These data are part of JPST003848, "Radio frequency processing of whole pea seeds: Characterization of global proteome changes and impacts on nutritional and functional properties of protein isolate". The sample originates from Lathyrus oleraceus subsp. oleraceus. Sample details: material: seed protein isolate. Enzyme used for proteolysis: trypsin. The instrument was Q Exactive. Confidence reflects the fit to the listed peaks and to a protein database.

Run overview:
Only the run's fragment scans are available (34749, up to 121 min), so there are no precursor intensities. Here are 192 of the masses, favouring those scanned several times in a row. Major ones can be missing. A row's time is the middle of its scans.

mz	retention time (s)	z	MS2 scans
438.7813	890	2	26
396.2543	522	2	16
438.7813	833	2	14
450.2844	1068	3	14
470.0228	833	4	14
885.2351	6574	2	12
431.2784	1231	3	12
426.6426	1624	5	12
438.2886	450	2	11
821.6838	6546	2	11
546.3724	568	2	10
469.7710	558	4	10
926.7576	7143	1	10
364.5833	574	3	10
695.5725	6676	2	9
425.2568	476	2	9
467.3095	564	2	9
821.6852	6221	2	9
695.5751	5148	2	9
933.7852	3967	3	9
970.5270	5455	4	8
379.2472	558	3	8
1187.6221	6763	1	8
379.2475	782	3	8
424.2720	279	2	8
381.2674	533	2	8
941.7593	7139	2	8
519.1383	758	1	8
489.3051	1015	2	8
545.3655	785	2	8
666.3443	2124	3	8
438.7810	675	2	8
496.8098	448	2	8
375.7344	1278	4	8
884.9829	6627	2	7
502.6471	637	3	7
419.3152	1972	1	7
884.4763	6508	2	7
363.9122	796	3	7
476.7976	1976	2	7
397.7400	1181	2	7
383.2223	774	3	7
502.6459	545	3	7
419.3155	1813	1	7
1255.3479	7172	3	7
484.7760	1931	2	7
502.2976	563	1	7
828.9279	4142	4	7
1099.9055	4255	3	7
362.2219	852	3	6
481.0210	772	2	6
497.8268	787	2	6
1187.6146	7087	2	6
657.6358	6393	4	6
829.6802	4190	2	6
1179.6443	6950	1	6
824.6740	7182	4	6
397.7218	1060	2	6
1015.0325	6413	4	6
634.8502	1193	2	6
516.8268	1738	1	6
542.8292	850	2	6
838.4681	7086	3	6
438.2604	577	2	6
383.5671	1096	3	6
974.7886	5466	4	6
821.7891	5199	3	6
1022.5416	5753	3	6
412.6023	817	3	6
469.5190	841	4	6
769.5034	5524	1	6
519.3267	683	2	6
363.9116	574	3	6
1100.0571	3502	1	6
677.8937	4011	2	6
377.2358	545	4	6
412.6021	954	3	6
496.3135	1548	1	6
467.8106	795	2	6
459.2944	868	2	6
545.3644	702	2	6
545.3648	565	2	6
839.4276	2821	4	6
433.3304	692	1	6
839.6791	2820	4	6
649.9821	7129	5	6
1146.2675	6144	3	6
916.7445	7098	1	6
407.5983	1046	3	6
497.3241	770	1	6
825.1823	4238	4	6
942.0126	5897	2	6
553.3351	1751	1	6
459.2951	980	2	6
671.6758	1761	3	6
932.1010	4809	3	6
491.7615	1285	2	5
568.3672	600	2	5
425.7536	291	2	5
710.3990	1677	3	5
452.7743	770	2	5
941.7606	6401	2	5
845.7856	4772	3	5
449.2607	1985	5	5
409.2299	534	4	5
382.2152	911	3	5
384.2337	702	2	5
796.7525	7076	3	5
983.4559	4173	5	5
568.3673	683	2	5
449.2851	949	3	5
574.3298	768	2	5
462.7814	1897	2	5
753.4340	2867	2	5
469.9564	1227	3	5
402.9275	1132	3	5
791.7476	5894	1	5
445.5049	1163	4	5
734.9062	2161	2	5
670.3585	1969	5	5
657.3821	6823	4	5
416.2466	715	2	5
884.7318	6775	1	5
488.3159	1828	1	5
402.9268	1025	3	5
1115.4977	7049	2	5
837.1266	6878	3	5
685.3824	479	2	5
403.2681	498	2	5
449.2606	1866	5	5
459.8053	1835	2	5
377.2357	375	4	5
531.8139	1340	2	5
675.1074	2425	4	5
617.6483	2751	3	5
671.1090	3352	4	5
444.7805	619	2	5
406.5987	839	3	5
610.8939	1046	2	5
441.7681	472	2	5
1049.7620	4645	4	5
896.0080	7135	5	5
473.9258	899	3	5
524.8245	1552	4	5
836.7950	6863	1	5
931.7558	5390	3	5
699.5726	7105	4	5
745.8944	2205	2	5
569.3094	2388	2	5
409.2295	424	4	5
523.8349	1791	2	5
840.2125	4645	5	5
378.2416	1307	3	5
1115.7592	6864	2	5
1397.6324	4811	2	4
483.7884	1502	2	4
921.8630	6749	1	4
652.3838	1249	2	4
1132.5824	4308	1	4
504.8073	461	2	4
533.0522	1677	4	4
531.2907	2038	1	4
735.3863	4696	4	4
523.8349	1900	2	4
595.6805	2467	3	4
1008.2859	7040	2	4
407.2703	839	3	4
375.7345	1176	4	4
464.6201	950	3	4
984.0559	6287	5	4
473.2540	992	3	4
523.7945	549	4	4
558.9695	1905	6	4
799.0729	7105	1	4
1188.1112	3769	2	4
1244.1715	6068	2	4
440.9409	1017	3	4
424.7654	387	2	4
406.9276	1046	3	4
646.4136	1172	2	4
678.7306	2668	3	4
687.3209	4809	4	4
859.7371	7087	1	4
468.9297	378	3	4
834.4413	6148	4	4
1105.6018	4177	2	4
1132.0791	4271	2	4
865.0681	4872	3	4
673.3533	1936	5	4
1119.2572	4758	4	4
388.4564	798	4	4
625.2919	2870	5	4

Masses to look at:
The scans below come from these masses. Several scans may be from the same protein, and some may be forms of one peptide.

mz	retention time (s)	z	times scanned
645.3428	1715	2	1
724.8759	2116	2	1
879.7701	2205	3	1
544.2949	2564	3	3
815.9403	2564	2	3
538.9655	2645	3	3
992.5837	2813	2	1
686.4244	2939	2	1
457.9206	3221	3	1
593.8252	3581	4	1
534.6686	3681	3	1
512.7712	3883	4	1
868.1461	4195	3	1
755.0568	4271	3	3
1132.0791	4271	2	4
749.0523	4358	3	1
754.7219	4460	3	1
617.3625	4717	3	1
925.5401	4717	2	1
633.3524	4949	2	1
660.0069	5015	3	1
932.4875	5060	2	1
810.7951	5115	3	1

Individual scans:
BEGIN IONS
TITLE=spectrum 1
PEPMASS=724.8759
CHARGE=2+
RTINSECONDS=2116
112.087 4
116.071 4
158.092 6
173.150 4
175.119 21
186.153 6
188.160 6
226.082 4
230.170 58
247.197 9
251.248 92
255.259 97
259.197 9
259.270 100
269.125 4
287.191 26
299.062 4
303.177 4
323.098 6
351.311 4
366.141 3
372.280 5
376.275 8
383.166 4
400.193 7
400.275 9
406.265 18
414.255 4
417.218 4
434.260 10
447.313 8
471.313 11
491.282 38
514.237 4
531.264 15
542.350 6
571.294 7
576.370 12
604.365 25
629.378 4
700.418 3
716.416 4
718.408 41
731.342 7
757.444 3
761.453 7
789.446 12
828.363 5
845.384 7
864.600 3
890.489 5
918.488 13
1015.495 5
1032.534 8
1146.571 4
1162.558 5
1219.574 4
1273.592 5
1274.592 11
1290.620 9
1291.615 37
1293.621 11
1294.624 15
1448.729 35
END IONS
Ranked matches:
1) [+229.1629]-GFGINAENNQR	99%
Peak assignments:
ion	m/z
y1 +R	175.119
y2 +Q	303.177
y3 +N	417.218
y4 +N	531.264
y6 +AE	731.342
y7 +N	845.384
y9 +GI	1015.495
y10 +F	1162.558
b1 +[+229.1629]-G	287.191
b2 +F	434.260
b3 +G	491.282
b4 +I	604.365
b5 +N	718.408
b6 +A	789.446
b7 +E	918.488
b8 +N	1032.534
b9 +N	1146.571
y1-NH3	158.092
y3-NH3	400.193
y4-NH3	514.237
y7-NH3	828.363
a1	259.197
a2	406.265
a4	576.370
a6	761.453
a7	890.489
imm(R-NH3)	112.087
cleaved tag	230.170

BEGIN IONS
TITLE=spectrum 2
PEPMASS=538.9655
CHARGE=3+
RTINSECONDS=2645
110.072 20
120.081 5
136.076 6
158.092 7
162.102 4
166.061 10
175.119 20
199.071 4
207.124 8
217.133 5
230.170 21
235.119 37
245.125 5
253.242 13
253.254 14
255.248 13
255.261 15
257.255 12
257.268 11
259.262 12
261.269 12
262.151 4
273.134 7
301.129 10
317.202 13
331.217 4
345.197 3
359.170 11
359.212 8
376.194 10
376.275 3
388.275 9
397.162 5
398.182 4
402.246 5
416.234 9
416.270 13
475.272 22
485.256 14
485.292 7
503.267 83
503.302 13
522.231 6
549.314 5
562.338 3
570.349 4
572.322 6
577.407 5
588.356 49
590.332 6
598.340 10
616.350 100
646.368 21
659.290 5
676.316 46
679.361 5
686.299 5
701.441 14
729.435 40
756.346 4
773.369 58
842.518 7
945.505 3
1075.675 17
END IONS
Ranked matches:
1) [+229.1629]-EGSLLLPHYNSR	50%
2) [+229.1629]-EGSILLPHYNSR	50%
I/L variants: identical fragment masses.
Peak assignments (first sequence):
ion	m/z
y1 +R	175.119
y2 +S	262.151
y3 +N	376.194
y5 +HY	676.316
y6 +P	773.369
b1 +[+229.1629]-E	359.212
b2 +G	416.234
b3 +S	503.267
b4 +L	616.350
b5 +L	729.435
b6 +L	842.518
y1-NH3	158.092
y2-NH3	245.125
y3-NH3	359.170
y4-NH3	522.231
y5-NH3	659.290
y6-NH3	756.346
b3-H2O	485.256
b4-H2O	598.340
a1	331.217
a3	475.272
a4	588.356
a5	701.441
int PH-CO	207.124
int PH	235.119
int HY-CO	273.134
int HY	301.129
int PHY	398.182
imm(H)	110.072
imm(Y)	136.076
cleaved tag	230.170

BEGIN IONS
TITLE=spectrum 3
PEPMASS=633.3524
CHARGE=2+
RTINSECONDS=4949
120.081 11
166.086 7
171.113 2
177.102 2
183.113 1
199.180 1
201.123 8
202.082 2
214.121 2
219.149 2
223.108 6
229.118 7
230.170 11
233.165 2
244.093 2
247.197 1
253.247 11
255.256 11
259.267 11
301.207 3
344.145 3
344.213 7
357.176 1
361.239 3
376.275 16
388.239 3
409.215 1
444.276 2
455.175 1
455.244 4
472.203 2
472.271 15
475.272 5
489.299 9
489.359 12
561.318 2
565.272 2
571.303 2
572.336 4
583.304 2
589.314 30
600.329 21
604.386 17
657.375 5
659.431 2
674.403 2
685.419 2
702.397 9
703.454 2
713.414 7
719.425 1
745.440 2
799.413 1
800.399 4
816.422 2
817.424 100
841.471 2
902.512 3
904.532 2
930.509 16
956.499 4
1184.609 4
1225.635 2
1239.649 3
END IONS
Ranked matches:
1) [+229.1629]-ASSNLDLLGF	99%
Peak assignments:
ion	m/z
y1 +F	166.086
y2 +G	223.108
b1 +[+229.1629]-A	301.207
b2 +S	388.239
b3 +S	475.272
b4 +N	589.314
b5 +L	702.397
b6 +D	817.424
b7 +L	930.509
b4-H2O	571.303
b6-H2O	799.413
b6-NH3	800.399
a4	561.318
a5	674.403
a7	902.512
int LG	171.113
int LD-CO	201.123
int SN	202.082
int LD	229.118
imm(F)	120.081
cleaved tag	230.170

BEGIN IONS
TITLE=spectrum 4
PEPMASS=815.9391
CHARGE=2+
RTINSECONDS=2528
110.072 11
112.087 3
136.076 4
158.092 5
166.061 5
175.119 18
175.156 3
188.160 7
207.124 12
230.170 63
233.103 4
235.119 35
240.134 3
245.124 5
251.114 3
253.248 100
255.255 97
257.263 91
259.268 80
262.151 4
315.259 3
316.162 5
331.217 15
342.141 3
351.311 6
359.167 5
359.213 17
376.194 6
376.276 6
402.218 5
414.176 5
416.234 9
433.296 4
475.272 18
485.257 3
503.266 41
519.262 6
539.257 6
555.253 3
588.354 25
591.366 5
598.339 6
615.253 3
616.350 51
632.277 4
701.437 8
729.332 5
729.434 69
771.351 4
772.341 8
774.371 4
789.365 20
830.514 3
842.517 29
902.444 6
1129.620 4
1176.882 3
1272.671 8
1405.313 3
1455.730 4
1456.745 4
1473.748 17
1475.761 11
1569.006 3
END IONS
Ranked matches:
1) [+229.1629]-EGSLLLPH[+15.9949]YNSR	25%
2) [+229.1629]-EGSILLPH[+15.9949]YNSR	25%
3) [+229.1629]-EGSLLLP[+15.9949]HYNSR	20%
4) something else	30%
Peak assignments (first sequence):
ion	m/z
y1 +R	175.119
y2 +S	262.151
y3 +N	376.194
y4 +Y	539.257
y6 +PH[+15.9949]	789.365
y7 +L	902.444
y11	1272.671
b1 +[+229.1629]-E	359.213
b2 +G	416.234
b3 +S	503.266
b4 +L	616.350
b5 +L	729.434
b6 +L	842.517
y1-NH3	158.092
y2-NH3	245.124
y3-NH3	359.167
y6-H2O	771.351
y6-NH3	772.341
b3-H2O	485.257
b4-H2O	598.339
a1	331.217
a3	475.272
a4	588.354
a5	701.437
int PH[+15.9949]Y	414.176
int PH[+15.9949]YNS	615.253
imm(H)	110.072
imm(R-NH3)	112.087
imm(Y)	136.076
cleaved tag	230.170

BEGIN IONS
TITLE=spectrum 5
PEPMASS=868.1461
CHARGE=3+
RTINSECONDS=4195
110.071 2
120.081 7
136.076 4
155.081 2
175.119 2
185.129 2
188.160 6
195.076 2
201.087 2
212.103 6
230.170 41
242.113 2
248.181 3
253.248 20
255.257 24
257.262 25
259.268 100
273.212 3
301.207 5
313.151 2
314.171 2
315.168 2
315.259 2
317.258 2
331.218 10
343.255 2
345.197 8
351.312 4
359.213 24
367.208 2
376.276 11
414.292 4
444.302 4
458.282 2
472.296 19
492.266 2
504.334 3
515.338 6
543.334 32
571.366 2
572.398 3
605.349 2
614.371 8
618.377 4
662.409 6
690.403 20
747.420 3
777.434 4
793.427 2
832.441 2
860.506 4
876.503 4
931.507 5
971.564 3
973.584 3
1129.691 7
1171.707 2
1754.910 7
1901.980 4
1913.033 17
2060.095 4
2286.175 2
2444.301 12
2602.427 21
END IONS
Ranked matches:
1) [+229.1629]-ELAFPGSAQEVDRILENQK[+229.1629]	99%
Peak assignments:
ion	m/z
y1 +K[+229.1629]	376.276
y2 +Q	504.334
y3 +N	618.377
y4 +E	747.420
y5 +L	860.506
y6 +I	973.584
y7 +R	1129.691
y15	1913.033
y16 +F	2060.095
b1 +[+229.1629]-E	359.213
b2 +L	472.296
b3 +A	543.334
b4 +F	690.403
b7 +PGS	931.507
a1	331.218
a2	444.302
a3	515.338
a4	662.409
p	2602.427
int PGS	242.113
int PGSA	313.151
imm(F)	120.081
cleaved tag	230.170

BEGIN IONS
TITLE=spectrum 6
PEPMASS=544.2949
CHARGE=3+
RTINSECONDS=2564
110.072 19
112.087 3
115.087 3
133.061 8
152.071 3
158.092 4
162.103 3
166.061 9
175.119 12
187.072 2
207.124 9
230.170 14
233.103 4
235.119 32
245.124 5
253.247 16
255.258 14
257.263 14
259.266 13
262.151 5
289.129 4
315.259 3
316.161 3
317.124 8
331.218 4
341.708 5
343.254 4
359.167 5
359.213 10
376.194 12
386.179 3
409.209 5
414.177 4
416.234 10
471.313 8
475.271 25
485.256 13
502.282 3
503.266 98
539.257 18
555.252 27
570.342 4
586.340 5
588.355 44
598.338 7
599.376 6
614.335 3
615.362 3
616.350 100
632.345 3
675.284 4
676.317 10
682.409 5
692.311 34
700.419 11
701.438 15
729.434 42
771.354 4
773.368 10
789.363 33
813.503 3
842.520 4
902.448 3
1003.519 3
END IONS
Ranked matches:
1) [+229.1629]-EGSLLLPH[+15.9949]YNSR	35%
2) [+229.1629]-EGSILLPH[+15.9949]YNSR	35%
3) something else	30%
I/L variants: identical fragment masses.
Peak assignments (first sequence):
ion	m/z
y1 +R	175.119
y2 +S	262.151
y3 +N	376.194
y4 +Y	539.257
y5 +H[+15.9949]	692.311
y6 +P	789.363
y7 +L	902.448
b1 +[+229.1629]-E	359.213
b2 +G	416.234
b3 +S	503.266
b4 +L	616.350
b5 +L	729.434
b6 +L	842.520
y1-NH3	158.092
y2-NH3	245.124
y3-NH3	359.167
y5-NH3	675.284
y6-H2O	771.354
y6-H2O^2+	386.179
b3-H2O	485.256
b4-H2O	598.338
a1	331.218
a3	475.271
a4	588.355
a5	701.438
int H[+15.9949]Y-CO	289.129
int H[+15.9949]Y	317.124
int PH[+15.9949]Y	414.177
imm(H)	110.072
imm(R-NH3)	112.087
cleaved tag	230.170

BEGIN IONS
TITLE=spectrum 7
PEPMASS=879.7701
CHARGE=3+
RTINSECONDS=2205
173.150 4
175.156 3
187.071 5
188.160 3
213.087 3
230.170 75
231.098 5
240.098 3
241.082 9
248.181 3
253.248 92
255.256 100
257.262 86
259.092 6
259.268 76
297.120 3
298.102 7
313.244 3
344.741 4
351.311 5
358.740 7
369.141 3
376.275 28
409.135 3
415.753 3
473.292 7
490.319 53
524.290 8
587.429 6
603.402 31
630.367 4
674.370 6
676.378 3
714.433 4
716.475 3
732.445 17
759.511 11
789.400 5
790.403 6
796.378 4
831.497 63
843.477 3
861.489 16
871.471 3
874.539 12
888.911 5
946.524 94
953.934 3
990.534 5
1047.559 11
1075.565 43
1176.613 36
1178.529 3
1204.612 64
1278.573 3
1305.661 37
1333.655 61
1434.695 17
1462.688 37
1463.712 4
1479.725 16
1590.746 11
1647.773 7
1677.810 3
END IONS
Ranked matches:
1) [+229.1629]-K[+229.1629]EDDEEEEQGEEEINK[+229.1629]	99%
Peak assignments:
ion	m/z
y1 +K[+229.1629]	376.275
y2 +N	490.319
y3 +I	603.402
y4 +E	732.445
y5 +E	861.489
y6 +E	990.534
y7 +G	1047.559
b1 +[+229.1629]-K[+229.1629]	587.429
b2 +E	716.475
b2^2+	358.740
b3 +D	831.497
b4 +D	946.524
b5 +E	1075.565
b6 +E	1204.612
b7 +E	1333.655
b8 +E	1462.688
b9 +Q	1590.746
b10 +G	1647.773
b11^2+ +E	888.911
y2-NH3	473.292
y4-H2O	714.433
y5-H2O	843.477
a6	1176.613
a7	1305.661
a8	1434.695
int GE	187.071
int EE-CO	231.098
int EE-H2O	241.082
int EE	259.092
cleaved tag	230.170

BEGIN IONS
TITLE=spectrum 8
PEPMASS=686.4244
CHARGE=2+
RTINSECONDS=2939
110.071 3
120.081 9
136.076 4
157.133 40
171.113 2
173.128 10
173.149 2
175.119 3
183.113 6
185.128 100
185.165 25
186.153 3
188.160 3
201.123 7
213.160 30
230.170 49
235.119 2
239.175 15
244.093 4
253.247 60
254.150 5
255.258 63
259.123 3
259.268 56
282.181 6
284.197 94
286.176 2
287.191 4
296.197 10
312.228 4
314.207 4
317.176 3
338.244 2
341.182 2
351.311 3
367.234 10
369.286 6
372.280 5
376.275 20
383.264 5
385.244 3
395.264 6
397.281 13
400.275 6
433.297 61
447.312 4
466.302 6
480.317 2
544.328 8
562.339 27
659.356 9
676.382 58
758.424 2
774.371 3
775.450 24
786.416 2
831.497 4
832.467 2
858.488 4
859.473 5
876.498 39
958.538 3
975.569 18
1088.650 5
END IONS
Ranked matches:
1) AIVIVTVNEGK[+229.1629]	99%
Peak assignments:
ion	m/z
y1 +K[+229.1629]	376.275
y2 +G	433.297
y3 +E	562.339
y4 +N	676.382
y5 +V	775.450
y6 +T	876.498
y7 +V	975.569
y8 +I	1088.650
b2 +AI	185.128
b3 +V	284.197
b4 +I	397.281
y3-H2O	544.328
y4-NH3	659.356
y5-NH3	758.424
y6-H2O	858.488
y6-NH3	859.473
y7-NH3	958.538
a2	157.133
a4	369.286
int VT-CO	173.128
int VT-H2O	183.113
int IV-CO	185.165
int VT	201.123
int IV	213.160
int NE	244.093
int IVT-H2O	296.197
int VIV	312.228
int IVT	314.207
cleaved tag	230.170

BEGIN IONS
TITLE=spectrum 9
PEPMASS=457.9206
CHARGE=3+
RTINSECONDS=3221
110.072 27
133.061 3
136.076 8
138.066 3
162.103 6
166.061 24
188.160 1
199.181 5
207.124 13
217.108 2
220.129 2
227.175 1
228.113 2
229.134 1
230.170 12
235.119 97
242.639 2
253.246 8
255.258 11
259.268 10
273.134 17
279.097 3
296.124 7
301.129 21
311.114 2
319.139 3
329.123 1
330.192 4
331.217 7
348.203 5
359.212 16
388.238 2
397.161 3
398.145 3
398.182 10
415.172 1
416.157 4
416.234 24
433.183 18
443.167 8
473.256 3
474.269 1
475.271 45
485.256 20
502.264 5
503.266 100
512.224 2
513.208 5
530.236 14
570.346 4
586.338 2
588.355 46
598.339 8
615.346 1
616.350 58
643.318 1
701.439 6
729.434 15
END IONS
Ranked matches:
1) [+229.1629]-EGSLLLPHYN	50%
2) [+229.1629]-EGSILLPHYN	50%
I/L variants: identical fragment masses.
Peak assignments (first sequence):
ion	m/z
y1 +N	133.061
y2 +Y	296.124
y3 +H	433.183
y4 +P	530.236
y5 +L	643.318
b1 +[+229.1629]-E	359.212
b2 +G	416.234
b3 +S	503.266
b4 +L	616.350
b5 +L	729.434
y2-NH3	279.097
y3-H2O	415.172
y3-NH3	416.157
y4-H2O	512.224
y4-NH3	513.208
b3-H2O	485.256
b4-H2O	598.339
a1	331.217
a2	388.238
a3	475.271
a4	588.355
a5	701.439
int LL-CO	199.181
int PH-CO	207.124
int LL	227.175
int PH	235.119
int HY-CO	273.134
int HY	301.129
int LPH	348.203
int PHY	398.182
imm(H)	110.072
imm(Y)	136.076
cleaved tag	230.170

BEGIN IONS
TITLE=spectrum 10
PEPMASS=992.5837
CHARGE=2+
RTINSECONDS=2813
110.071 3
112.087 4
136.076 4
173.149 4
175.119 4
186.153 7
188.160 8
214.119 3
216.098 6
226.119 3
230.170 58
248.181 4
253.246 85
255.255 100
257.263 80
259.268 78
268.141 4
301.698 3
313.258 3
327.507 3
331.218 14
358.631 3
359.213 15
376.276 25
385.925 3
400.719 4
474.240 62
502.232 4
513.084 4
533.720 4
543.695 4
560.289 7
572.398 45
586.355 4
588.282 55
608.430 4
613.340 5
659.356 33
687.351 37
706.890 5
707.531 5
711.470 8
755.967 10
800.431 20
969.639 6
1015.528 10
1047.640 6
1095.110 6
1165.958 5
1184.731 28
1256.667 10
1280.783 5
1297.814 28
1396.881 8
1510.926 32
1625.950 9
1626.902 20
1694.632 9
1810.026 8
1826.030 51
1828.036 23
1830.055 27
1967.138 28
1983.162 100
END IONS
Ranked matches:
1) [+229.1629]-EDNVISQIQRPVK[+229.1629]	99%
Peak assignments:
ion	m/z
y1 +K[+229.1629]	376.276
y3 +PV	572.398
y6 +IQR	969.639
y8 +SQ	1184.731
y9 +I	1297.814
y10 +V	1396.881
y11 +N	1510.926
y11^2+	755.967
y12 +D	1625.950
b1 +[+229.1629]-E	359.213
b2 +D	474.240
b3 +N	588.282
b4 +V	687.351
b5 +I	800.431
b7 +SQ	1015.528
b9 +IQ	1256.667
b10^2+ +R	706.890
y4-NH3	711.470
y9-NH3	1280.783
a1	331.218
a3	560.289
a4	659.356
imm(R-NH3)	112.087
cleaved tag	230.170

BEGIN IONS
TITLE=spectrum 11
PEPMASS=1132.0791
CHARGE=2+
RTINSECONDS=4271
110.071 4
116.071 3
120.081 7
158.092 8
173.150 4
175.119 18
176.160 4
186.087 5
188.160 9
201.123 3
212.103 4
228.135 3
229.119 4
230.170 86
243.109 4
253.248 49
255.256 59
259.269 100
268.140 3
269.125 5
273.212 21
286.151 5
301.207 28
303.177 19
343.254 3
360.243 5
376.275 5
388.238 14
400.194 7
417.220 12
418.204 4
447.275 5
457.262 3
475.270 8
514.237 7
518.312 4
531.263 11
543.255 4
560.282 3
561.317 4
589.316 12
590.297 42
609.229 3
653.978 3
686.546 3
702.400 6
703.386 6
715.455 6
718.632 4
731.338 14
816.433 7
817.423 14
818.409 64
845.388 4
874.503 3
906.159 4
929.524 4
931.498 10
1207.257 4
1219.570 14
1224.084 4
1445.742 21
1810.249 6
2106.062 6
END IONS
Relative to scan 1, this peptide measures about 814.41 Da heavier. Recurring here: scan 1's y1, y2, y3, y4, y6 and y7.
Ranked matches:
1) [+229.1629]-ASSN[+0.9840]LDLLGFGINAENNQR	98%
Peak assignments:
ion	m/z
y1 +R	175.119
y2 +Q	303.177
y3 +N	417.220
y4 +N	531.263
y6 +AE	731.338
y7 +N	845.388
y11	1219.570
y13 +LL	1445.742
b1 +[+229.1629]-A	301.207
b2 +S	388.238
b3 +S	475.270
b4 +N[+0.9840]	590.297
b5 +L	703.386
b6 +D	818.409
b7 +L	931.498
y1-NH3	158.092
y2-NH3	286.151
y3-NH3	400.194
y4-NH3	514.237
b3-H2O	457.262
a1	273.212
a2	360.243
a3	447.275
int NA	186.087
int N[+0.9840]L-CO	201.123
int IN	228.135
int N[+0.9840]L	229.119
int NQ	243.109
imm(F)	120.081
cleaved tag	230.170

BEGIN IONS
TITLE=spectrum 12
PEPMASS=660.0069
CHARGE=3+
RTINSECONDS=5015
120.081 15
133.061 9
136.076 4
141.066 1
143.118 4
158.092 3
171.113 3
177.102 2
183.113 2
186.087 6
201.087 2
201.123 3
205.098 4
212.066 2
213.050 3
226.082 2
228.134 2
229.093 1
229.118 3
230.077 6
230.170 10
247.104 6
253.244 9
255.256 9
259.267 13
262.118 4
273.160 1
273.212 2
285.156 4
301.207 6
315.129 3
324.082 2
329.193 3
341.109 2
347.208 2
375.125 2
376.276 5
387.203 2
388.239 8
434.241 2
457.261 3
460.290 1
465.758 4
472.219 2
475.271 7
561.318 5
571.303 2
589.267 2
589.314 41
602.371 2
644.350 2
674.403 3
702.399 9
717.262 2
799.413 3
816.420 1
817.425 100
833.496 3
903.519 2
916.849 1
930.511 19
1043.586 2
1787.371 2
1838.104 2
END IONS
Compared with scan 3, this peptide measures about 712.31 Da heavier. The peaks in common include scan 3's b1, b2, b3, b4, b5, b6 and b7.
Ranked matches:
1) [+229.1629]-ASSNLDLLGFGINAENN	99%
Peak assignments:
ion	m/z
y1 +N	133.061
y2 +N	247.104
b1 +[+229.1629]-A	301.207
b2 +S	388.239
b3 +S	475.271
b4 +N	589.314
b5 +L	702.399
b6 +D	817.425
b7 +L	930.511
b8 +L	1043.586
y2-H2O	229.093
y2-NH3	230.077
b3-H2O	457.261
b4-H2O	571.303
b6-H2O	799.413
a1	273.212
a4	561.318
a5	674.403
int LG-CO	143.118
int NA-CO	158.092
int LG	171.113
int GF-CO	177.102
int NA	186.087
int AE	201.087
int LD-CO	201.123
int GF	205.098
int NL	228.134
int LD	229.118
int GFG	262.118
int GIN	285.156
int NAE	315.129
imm(F)	120.081
cleaved tag	230.170

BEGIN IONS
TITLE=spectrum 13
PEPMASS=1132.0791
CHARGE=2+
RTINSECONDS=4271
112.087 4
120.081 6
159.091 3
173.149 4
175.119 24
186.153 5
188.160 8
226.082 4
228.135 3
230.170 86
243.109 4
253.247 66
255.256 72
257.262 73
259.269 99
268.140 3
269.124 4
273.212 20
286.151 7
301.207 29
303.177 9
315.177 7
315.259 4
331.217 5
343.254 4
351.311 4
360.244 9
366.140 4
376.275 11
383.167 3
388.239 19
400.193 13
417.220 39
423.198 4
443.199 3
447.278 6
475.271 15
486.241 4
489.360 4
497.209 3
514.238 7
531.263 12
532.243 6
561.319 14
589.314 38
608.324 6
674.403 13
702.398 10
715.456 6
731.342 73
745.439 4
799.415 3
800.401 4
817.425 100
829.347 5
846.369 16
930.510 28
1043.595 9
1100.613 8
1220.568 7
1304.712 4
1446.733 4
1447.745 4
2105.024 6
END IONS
The same precursor as scan 11 and at about the same time. A modification may sit on another residue here, which would move the fragments between the two sites. Recurring here: that scan's b1, b2, b3, y1, y2, y3, y4 and y6.
Ranked matches:
1) [+229.1629]-ASSNLDLLGFGIN[+0.9840]AENNQR	90%
2) [+229.1629]-ASSNLDLLGFGINAEN[+0.9840]NQR	10%
The doubt is over which residue is modified.
Peak assignments (first sequence):
ion	m/z
y1 +R	175.119
y2 +Q	303.177
y3 +N	417.220
y4 +N	531.263
y6 +AE	731.342
y7 +N[+0.9840]	846.369
y11	1220.568
y13 +LL	1446.733
b1 +[+229.1629]-A	301.207
b2 +S	388.239
b3 +S	475.271
b4 +N	589.314
b5 +L	702.398
b6 +D	817.425
b7 +L	930.510
b8 +L	1043.595
b9 +G	1100.613
b11 +FG	1304.712
y2-NH3	286.151
y3-NH3	400.193
y4-NH3	514.238
y7-NH3	829.347
b6-H2O	799.415
b6-NH3	800.401
a1	273.212
a2	360.244
a3	447.278
a4	561.319
a5	674.403
int NL	228.135
int NQ	243.109
imm(R-NH3)	112.087
imm(F)	120.081
cleaved tag	230.170
y13 M+1	1447.745

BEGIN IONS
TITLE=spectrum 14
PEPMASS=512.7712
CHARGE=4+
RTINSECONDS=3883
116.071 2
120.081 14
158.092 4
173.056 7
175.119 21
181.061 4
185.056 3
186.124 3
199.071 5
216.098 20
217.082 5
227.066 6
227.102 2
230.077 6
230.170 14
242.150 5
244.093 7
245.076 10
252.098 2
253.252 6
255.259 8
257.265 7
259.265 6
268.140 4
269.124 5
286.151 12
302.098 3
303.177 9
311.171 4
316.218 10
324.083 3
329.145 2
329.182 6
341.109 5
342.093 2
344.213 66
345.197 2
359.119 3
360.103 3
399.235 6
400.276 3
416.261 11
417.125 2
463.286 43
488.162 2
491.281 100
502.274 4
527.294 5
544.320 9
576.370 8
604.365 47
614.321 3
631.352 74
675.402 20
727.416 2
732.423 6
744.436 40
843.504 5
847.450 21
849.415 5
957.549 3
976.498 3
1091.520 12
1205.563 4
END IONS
Ranked matches:
1) [+229.1629]-NFLAGDEDNVISQIQR	99%
Peak assignments:
ion	m/z
y1 +R	175.119
y2 +Q	303.177
y3 +I	416.261
y4 +Q	544.320
y5 +S	631.352
y6 +I	744.436
y7 +V	843.504
y8 +N	957.549
b1 +[+229.1629]-N	344.213
b2 +F	491.281
b3 +L	604.365
b4 +A	675.402
b5 +G	732.423
b6 +D	847.450
b7 +E	976.498
b8 +D	1091.520
b9 +N	1205.563
y1-NH3	158.092
y2-NH3	286.151
y3-NH3	399.235
y4-NH3	527.294
y5-NH3	614.321
y6-NH3	727.416
a1	316.218
a2	463.286
a3	576.370
int GD	173.056
int SQ	216.098
int DE-CO	217.082
int DE-H2O	227.066
int DN	230.077
int QI	242.150
int AGD	244.093
int DE	245.076
int GDE	302.098
int ISQ-H2O	311.171
int DNV	329.145
int ISQ	329.182
int EDN-H2O	341.109
int DED-H2O	342.093
int EDN	359.119
int DED	360.103
int GDED	417.125
imm(F)	120.081
cleaved tag	230.170

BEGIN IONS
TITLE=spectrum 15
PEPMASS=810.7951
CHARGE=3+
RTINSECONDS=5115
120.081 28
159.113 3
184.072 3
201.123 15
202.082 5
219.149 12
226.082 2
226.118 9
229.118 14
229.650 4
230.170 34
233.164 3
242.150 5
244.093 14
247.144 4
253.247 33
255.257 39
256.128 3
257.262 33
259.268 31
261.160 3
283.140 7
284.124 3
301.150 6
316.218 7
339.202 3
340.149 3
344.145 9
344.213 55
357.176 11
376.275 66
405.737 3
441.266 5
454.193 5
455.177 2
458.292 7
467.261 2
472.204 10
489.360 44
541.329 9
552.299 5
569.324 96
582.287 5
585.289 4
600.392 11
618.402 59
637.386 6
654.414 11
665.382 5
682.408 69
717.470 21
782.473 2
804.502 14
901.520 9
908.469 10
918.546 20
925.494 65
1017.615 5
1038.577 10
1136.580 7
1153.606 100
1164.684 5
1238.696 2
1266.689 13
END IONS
Ranked matches:
1) [+229.1629]-NPQLQDLDIFVNSVEIK[+229.1629]	99%
Peak assignments:
ion	m/z
y1 +K[+229.1629]	376.275
y2 +I	489.360
y3 +E	618.402
y4 +V	717.470
y5 +S	804.502
y6 +N	918.546
y7 +V	1017.615
y8 +F	1164.684
b1 +[+229.1629]-N	344.213
b2 +P	441.266
b3 +Q	569.324
b4 +L	682.408
b6 +QD	925.494
b7 +L	1038.577
b8 +D	1153.606
b9 +I	1266.689
y3-H2O	600.392
y6-NH3	901.520
b3-NH3	552.299
b4-NH3	665.382
b6-NH3	908.469
b8-NH3	1136.580
a1	316.218
a3	541.329
a4	654.414
a9	1238.696
int NS-H2O	184.072
int DL-CO	201.123
int NS	202.082
int FV-CO	219.149
int PQ	226.118
int DL	229.118
int IF-CO	233.164
int QL	242.150
int QD	244.093
int FV	247.144
int IF	261.160
int VNS-H2O	283.140
int VNS	301.150
int PQL	339.202
int DLD	344.145
int LQD	357.176
int PQLQ	467.261
int QDLD	472.204
int PQLQD	582.287
imm(F)	120.081
cleaved tag	230.170

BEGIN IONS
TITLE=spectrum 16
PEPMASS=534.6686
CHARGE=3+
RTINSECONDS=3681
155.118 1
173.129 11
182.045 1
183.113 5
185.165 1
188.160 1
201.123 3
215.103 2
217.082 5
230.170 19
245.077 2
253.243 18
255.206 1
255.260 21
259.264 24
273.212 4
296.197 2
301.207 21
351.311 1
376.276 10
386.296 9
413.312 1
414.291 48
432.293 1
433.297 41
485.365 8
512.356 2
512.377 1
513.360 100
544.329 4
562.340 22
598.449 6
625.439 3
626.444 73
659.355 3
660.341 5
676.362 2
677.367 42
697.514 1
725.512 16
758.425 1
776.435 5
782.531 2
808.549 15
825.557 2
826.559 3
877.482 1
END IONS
Compared with scan 8, this peptide measures about 230.15 Da heavier. Recurring here: that scan's y1, y2 and y3.
Ranked matches:
1) [+229.1629]-AIVIVTVN[+0.9840]EGK[+229.1629]	99%
Peak assignments:
ion	m/z
y1 +K[+229.1629]	376.276
y2 +G	433.297
y3 +E	562.340
y4 +N[+0.9840]	677.367
y5 +V	776.435
y6 +T	877.482
b1 +[+229.1629]-A	301.207
b2 +I	414.291
b3 +V	513.360
b4 +I	626.444
b5 +V	725.512
b6 +T	826.559
y3-H2O	544.329
y4-H2O	659.355
y4-NH3	660.341
y5-H2O	758.425
b6-H2O	808.549
a1	273.212
a2	386.296
a3	485.365
a4	598.449
a5	697.514
int VT-CO	173.129
int VT-H2O	183.113
int VT	201.123
int VN[+0.9840]	215.103
int N[+0.9840]E-CO	217.082
int N[+0.9840]E	245.077
cleaved tag	230.170

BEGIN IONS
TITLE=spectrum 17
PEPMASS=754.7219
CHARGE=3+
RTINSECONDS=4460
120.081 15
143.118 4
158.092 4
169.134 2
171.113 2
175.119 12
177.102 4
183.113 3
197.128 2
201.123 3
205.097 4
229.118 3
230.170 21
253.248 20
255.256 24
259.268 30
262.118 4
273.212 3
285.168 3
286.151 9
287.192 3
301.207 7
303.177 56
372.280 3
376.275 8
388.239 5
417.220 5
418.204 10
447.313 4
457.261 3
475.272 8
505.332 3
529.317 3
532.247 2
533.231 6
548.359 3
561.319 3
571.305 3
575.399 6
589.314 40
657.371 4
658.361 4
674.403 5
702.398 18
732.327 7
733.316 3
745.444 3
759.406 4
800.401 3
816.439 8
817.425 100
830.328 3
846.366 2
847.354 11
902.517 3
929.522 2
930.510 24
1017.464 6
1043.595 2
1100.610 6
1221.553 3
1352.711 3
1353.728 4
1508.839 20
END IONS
Against scan 11, this peptide measures about 1.00 Da lighter. Shared peaks include scan 11's b1, b2, b3, y1, y2 and y3. Shifted by that mass: that scan's b5 to 702.398, b6 to 817.425, b7 to 930.510.
Ranked matches:
1) [+229.1629]-ASSNLDLLGFGINAENNQR	90%
Peak assignments:
ion	m/z
y1 +R	175.119
y2 +Q	303.177
y3 +N	417.220
b1 +[+229.1629]-A	301.207
b2 +S	388.239
b3 +S	475.272
b4 +N	589.314
b5 +L	702.398
b6 +D	817.425
b7 +L	930.510
b8 +L	1043.595
b9 +G	1100.610
y1-NH3	158.092
y2-H2O	285.168
y2-NH3	286.151
b3-H2O	457.261
b4-H2O	571.305
b6-NH3	800.401
a1	273.212
a4	561.319
a5	674.403
a7	902.517
int LG-CO	143.118
int LG	171.113
int GF-CO	177.102
int LD-CO	201.123
int GF	205.097
int LD	229.118
int GFG	262.118
imm(F)	120.081
cleaved tag	230.170

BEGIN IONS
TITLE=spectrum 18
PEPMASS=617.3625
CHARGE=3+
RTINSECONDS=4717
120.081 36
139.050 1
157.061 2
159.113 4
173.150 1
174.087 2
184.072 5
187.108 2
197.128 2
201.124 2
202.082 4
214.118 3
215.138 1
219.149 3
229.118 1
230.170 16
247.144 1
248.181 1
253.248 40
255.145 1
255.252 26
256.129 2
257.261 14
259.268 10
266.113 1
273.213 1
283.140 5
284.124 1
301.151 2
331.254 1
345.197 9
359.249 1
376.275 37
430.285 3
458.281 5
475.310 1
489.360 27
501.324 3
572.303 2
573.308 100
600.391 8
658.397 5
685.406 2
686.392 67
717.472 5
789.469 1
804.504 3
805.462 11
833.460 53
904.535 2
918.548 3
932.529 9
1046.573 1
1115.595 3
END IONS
Against scan 15, this peptide measures about 580.30 Da lighter. Recurring here: scan 15's y1, y2, y4, y5 and y6. Moved by the same mass: that scan's b6 to 345.197 (b1 here), b7 to 458.281 (b2 here), b8 to 573.308 (b3 here), b9 to 686.392 (b4 here).
Ranked matches:
1) [+229.1629]-DLDIFVNSVEIK[+229.1629]	99%
Peak assignments:
ion	m/z
y1 +K[+229.1629]	376.275
y2 +I	489.360
y4 +VE	717.472
y5 +S	804.504
y6 +N	918.548
b1 +[+229.1629]-D	345.197
b2 +L	458.281
b3 +D	573.308
b4 +I	686.392
b5 +F	833.460
b6 +V	932.529
b7 +N	1046.573
y1-NH3	359.249
y3-H2O	600.391
b8-H2O	1115.595
a2	430.285
a4	658.397
a5	805.462
a6	904.535
int SV-CO	159.113
int NS-CO	174.087
int NS-H2O	184.072
int SV	187.108
int LD-CO	201.124
int NS	202.082
int VN	214.118
int FV-CO	219.149
int LD	229.118
int FV	247.144
int VNS-H2O	283.140
int VNS	301.151
imm(F)	120.081
cleaved tag	230.170

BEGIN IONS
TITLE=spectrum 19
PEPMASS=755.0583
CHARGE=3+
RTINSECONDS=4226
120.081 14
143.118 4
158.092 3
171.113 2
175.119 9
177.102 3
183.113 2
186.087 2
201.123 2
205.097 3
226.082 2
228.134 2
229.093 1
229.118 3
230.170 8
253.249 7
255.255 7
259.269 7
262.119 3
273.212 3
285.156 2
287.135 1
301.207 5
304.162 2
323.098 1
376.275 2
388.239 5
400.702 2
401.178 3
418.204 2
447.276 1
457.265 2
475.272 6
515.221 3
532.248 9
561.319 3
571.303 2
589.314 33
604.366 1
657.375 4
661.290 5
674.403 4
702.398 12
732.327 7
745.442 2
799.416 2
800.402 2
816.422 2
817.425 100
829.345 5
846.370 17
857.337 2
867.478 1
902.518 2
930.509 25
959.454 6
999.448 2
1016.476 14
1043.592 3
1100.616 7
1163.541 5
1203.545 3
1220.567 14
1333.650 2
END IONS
Same neutral mass as scan 11, at another charge. A modification may sit on another residue here, which would move the fragments between the two sites. Shared peaks include that scan's b1, b2, b3 and y1.
Ranked matches:
1) [+229.1629]-ASSNLDLLGFGINAENNQ[+0.9840]R	98%
Peak assignments:
ion	m/z
y1 +R	175.119
y2 +Q[+0.9840]	304.162
y3 +N	418.204
y4 +N	532.248
y5 +E	661.290
y6 +A	732.327
y7 +N	846.370
y8 +I	959.454
y9 +G	1016.476
y10 +F	1163.541
y11 +G	1220.567
y12 +L	1333.650
b1 +[+229.1629]-A	301.207
b2 +S	388.239
b3 +S	475.272
b4 +N	589.314
b5 +L	702.398
b6 +D	817.425
b7 +L	930.509
b8 +L	1043.592
b9 +G	1100.616
y1-NH3	158.092
y2-NH3	287.135
y3-NH3	401.178
y4-NH3	515.221
y7-NH3	829.345
y9-NH3	999.448
y11-NH3	1203.545
b3-H2O	457.265
b4-H2O	571.303
b6-H2O	799.416
b6-NH3	800.402
a1	273.212
a3	447.276
a4	561.319
a5	674.403
a7	902.518
int LG-CO	143.118
int LG	171.113
int GF-CO	177.102
int NA	186.087
int LD-CO	201.123
int GF	205.097
int NL	228.134
int NN	229.093
int LD	229.118
int GFG	262.119
int GIN	285.156
imm(F)	120.081
cleaved tag	230.170

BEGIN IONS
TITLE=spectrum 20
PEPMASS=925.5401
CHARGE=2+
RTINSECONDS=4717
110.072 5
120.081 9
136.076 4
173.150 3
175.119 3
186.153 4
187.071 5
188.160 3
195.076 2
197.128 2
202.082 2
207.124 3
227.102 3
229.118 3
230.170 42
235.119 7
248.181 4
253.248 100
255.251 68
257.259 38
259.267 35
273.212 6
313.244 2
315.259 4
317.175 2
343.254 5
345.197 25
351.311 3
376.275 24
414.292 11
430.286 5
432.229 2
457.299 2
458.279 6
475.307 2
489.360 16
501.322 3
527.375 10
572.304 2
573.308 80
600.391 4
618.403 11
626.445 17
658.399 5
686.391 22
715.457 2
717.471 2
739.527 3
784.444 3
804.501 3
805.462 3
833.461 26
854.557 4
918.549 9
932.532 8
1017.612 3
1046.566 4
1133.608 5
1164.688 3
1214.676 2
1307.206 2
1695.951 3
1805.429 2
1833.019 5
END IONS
The same neutral mass as scan 18, in a different charge state and at about the same time. Shared peaks include that scan's b5, b6, b7, y1, y2, y4, y5 and y6.
Ranked matches:
1) [+229.1629]-DLDIFVNSVEIK[+229.1629]	99%
Peak assignments:
ion	m/z
y1 +K[+229.1629]	376.275
y2 +I	489.360
y3 +E	618.403
y4 +V	717.471
y5 +S	804.501
y6 +N	918.549
y7 +V	1017.612
y8 +F	1164.688
b1 +[+229.1629]-D	345.197
b2 +L	458.279
b3 +D	573.308
b4 +I	686.391
b5 +F	833.461
b6 +V	932.532
b7 +N	1046.566
b8 +S	1133.608
y3-H2O	600.391
b9-H2O	1214.676
a2	430.286
a4	658.399
a5	805.462
imm(F)	120.081
cleaved tag	230.170

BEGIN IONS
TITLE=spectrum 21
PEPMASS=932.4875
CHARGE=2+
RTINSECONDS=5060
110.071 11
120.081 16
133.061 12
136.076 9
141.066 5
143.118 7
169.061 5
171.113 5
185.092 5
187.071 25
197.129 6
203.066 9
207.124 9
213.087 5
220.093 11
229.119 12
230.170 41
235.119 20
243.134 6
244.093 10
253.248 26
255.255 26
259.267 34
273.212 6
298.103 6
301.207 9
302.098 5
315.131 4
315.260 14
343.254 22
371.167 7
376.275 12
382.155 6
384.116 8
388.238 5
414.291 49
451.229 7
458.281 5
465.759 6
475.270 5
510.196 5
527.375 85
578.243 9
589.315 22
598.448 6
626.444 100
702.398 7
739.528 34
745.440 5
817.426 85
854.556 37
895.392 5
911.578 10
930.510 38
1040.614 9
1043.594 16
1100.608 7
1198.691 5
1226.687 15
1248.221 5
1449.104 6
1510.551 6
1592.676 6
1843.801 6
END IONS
Compared with scan 12, this peptide measures about 114.04 Da lighter. Shared peaks include that scan's b2, b3, b4, b5, b6, b7, b8 and y1.
Ranked matches:
1) [+229.1629]-ASSNLDLLGFGINAEN	99%
Peak assignments:
ion	m/z
y1 +N	133.061
b1 +[+229.1629]-A	301.207
b2 +S	388.238
b3 +S	475.270
b4 +N	589.315
b5 +L	702.398
b6 +D	817.426
b7 +L	930.510
b8 +L	1043.594
b9 +G	1100.608
y2-H2O	244.093
y3-H2O	315.131
a1	273.212
imm(F)	120.081
cleaved tag	230.170

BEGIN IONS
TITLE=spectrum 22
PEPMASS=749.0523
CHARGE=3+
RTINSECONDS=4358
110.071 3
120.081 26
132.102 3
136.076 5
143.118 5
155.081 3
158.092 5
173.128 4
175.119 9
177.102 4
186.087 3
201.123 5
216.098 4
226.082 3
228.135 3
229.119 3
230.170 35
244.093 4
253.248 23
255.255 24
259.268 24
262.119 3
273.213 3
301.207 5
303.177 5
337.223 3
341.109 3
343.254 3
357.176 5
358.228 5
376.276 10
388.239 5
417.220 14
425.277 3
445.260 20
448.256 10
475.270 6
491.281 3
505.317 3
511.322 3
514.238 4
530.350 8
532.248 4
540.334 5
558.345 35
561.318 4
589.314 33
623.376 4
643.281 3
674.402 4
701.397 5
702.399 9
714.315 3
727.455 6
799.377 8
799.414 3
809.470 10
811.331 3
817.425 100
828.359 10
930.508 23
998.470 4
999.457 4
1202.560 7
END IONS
Compared with scan 17, this peptide measures about 17.01 Da lighter. Shared peaks include scan 17's b3, b4, b5, b6, b7, y1, y2 and y3.
Ranked matches:
1) [+229.1629]-ASSNLDLLGFGINAEN[-17.0265]NQR	65%
2) something else	35%
Peak assignments:
ion	m/z
y1 +R	175.119
y2 +Q	303.177
y3 +N	417.220
y4 +N[-17.0265]	514.238
y5 +E	643.281
y6 +A	714.315
y7 +N	828.359
y9 +GI	998.470
y11 +GF	1202.560
b1 +[+229.1629]-A	301.207
b2 +S	388.239
b3 +S	475.270
b4 +N	589.314
b5 +L	702.399
b6 +D	817.425
b7 +L	930.508
y1-NH3	158.092
y7-NH3	811.331
b6-H2O	799.414
a1	273.213
a4	561.318
a5	674.402
int NA	186.087
int LD-CO	201.123
int NL	228.135
int LD	229.119
int GFG	262.119
int EN[-17.0265]N	341.109
imm(F)	120.081
cleaved tag	230.170

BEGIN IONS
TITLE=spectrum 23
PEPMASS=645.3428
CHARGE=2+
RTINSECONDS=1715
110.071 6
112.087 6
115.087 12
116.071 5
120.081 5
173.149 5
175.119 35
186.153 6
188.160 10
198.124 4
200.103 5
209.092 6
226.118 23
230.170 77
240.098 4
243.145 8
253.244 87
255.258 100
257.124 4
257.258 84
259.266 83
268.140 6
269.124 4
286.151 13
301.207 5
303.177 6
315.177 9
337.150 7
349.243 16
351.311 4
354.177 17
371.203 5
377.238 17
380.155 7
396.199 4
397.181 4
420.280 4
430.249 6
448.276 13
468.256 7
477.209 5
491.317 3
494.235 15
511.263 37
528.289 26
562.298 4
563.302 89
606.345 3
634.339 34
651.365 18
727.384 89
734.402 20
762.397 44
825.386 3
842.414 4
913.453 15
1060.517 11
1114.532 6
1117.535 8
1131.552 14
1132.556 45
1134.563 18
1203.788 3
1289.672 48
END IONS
Ranked matches:
1) [+229.1629]-FADAQPQQR	99%
Peak assignments:
ion	m/z
y1 +R	175.119
y2 +Q	303.177
y4 +PQ	528.289
y6 +AQ	727.384
y7 +D	842.414
y8 +A	913.453
b1 +[+229.1629]-F	377.238
b2 +A	448.276
b3 +D	563.302
b4 +A	634.339
b5 +Q	762.397
y2-NH3	286.151
y4-NH3	511.263
y7-NH3	825.386
a1	349.243
a2	420.280
a4	606.345
a5	734.402
p	1289.672
int QPQ	354.177
imm(R-NH3)	112.087
imm(F)	120.081
cleaved tag	230.170

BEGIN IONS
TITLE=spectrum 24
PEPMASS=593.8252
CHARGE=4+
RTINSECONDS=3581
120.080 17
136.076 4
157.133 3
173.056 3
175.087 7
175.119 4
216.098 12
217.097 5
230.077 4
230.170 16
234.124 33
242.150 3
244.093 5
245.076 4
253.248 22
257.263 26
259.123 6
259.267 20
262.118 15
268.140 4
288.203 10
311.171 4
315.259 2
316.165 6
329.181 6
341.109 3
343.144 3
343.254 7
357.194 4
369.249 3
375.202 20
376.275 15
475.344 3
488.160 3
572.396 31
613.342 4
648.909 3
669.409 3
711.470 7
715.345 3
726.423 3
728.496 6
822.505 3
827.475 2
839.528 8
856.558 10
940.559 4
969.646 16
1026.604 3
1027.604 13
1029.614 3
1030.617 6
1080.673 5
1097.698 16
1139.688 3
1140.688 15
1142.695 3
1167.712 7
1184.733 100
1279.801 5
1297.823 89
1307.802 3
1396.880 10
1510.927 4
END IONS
Against scan 10, the neutral mass is about 388.12 Da heavier. Recurring here: that scan's y1, y3, y6, y8, y9, y10 and y11.
Ranked matches:
1) NFLAGDEDNVISQIQRPVK[+229.1629]	99%
Peak assignments:
ion	m/z
y1 +K[+229.1629]	376.275
y2 +V	475.344
y3 +P	572.396
y4 +R	728.496
y5 +Q	856.558
y6 +I	969.646
y7 +Q	1097.698
y8 +S	1184.733
y9 +I	1297.823
y10 +V	1396.880
y11 +N	1510.927
b2 +NF	262.118
b3 +L	375.202
y4-NH3	711.470
y5-NH3	839.528
y7-NH3	1080.673
y8-NH3	1167.712
y9-H2O	1279.801
b3-H2O	357.194
a2	234.124
int GD	173.056
int SQ	216.098
int DN	230.077
int QI	242.150
int AGD	244.093
int DE	245.076
int ISQ-H2O	311.171
int ISQ	329.181
imm(F)	120.080
cleaved tag	230.170

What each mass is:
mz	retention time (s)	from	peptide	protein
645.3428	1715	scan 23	[+229.1629]-FADAQPQQR	Vicilin (P13918)
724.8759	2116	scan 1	[+229.1629]-GFGINAENNQR	Vicilin (P13918)
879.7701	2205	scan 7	[+229.1629]-K[+229.1629]EDDEEEEQGEEEINK[+229.1629]	Vicilin (P13918)
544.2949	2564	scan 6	[+229.1629]-EGSLLLPH[+15.9949]YNSR (only a guess)	Vicilin (P13918), if the peptide is right
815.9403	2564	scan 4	[+229.1629]-EGSLLLPH[+15.9949]YNSR (only a guess)	Vicilin (P13918), if the peptide is right
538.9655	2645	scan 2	[+229.1629]-EGSLLLPHYNSR (I or L uncertain)	Vicilin (P13918)
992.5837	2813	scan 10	[+229.1629]-EDNVISQIQRPVK[+229.1629]	Vicilin (P13918)
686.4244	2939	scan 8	AIVIVTVNEGK[+229.1629]	Vicilin (P13918)
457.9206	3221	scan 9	[+229.1629]-EGSLLLPHYN (I or L uncertain)	Vicilin (P13918)
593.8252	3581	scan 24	NFLAGDEDNVISQIQRPVK[+229.1629]	Vicilin (P13918)
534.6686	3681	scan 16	[+229.1629]-AIVIVTVN[+0.9840]EGK[+229.1629]	Vicilin (P13918)
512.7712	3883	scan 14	[+229.1629]-NFLAGDEDNVISQIQR	Vicilin (P13918)
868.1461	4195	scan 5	[+229.1629]-ELAFPGSAQEVDRILENQK[+229.1629]	Vicilin (P13918)
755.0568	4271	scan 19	[+229.1629]-ASSNLDLLGFGINAENNQ[+0.9840]R	Vicilin (P13918)
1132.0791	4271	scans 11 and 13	[+229.1629]-ASSN[+0.9840]LDLLGFGINAENNQR	Vicilin (P13918)
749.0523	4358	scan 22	[+229.1629]-ASSNLDLLGFGINAEN[-17.0265]NQR (uncertain)	Vicilin (P13918), if the peptide is right
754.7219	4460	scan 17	[+229.1629]-ASSNLDLLGFGINAENNQR	Vicilin (P13918)
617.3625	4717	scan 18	[+229.1629]-DLDIFVNSVEIK[+229.1629]	Vicilin (P13918)
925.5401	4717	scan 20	[+229.1629]-DLDIFVNSVEIK[+229.1629]	Vicilin (P13918)
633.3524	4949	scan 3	[+229.1629]-ASSNLDLLGF	Vicilin (P13918)
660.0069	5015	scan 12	[+229.1629]-ASSNLDLLGFGINAENN	Vicilin (P13918)
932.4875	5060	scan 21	[+229.1629]-ASSNLDLLGFGINAEN	Vicilin (P13918)
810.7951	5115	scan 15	[+229.1629]-NPQLQDLDIFVNSVEIK[+229.1629]	Vicilin (P13918)

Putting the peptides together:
- Scans 1, 2, 3, 5, 7, 8, 9, 10, 11, 12, 13, 14, 15, 16, 17, 18, 19, 20, 21, 23 and 24: 16 peptides of Vicilin (P13918). These scans cover residues 278-317, 335-350, 377-433 and 437-445 of its 459 residues. Scans 4, 6 and 22 may belong here too.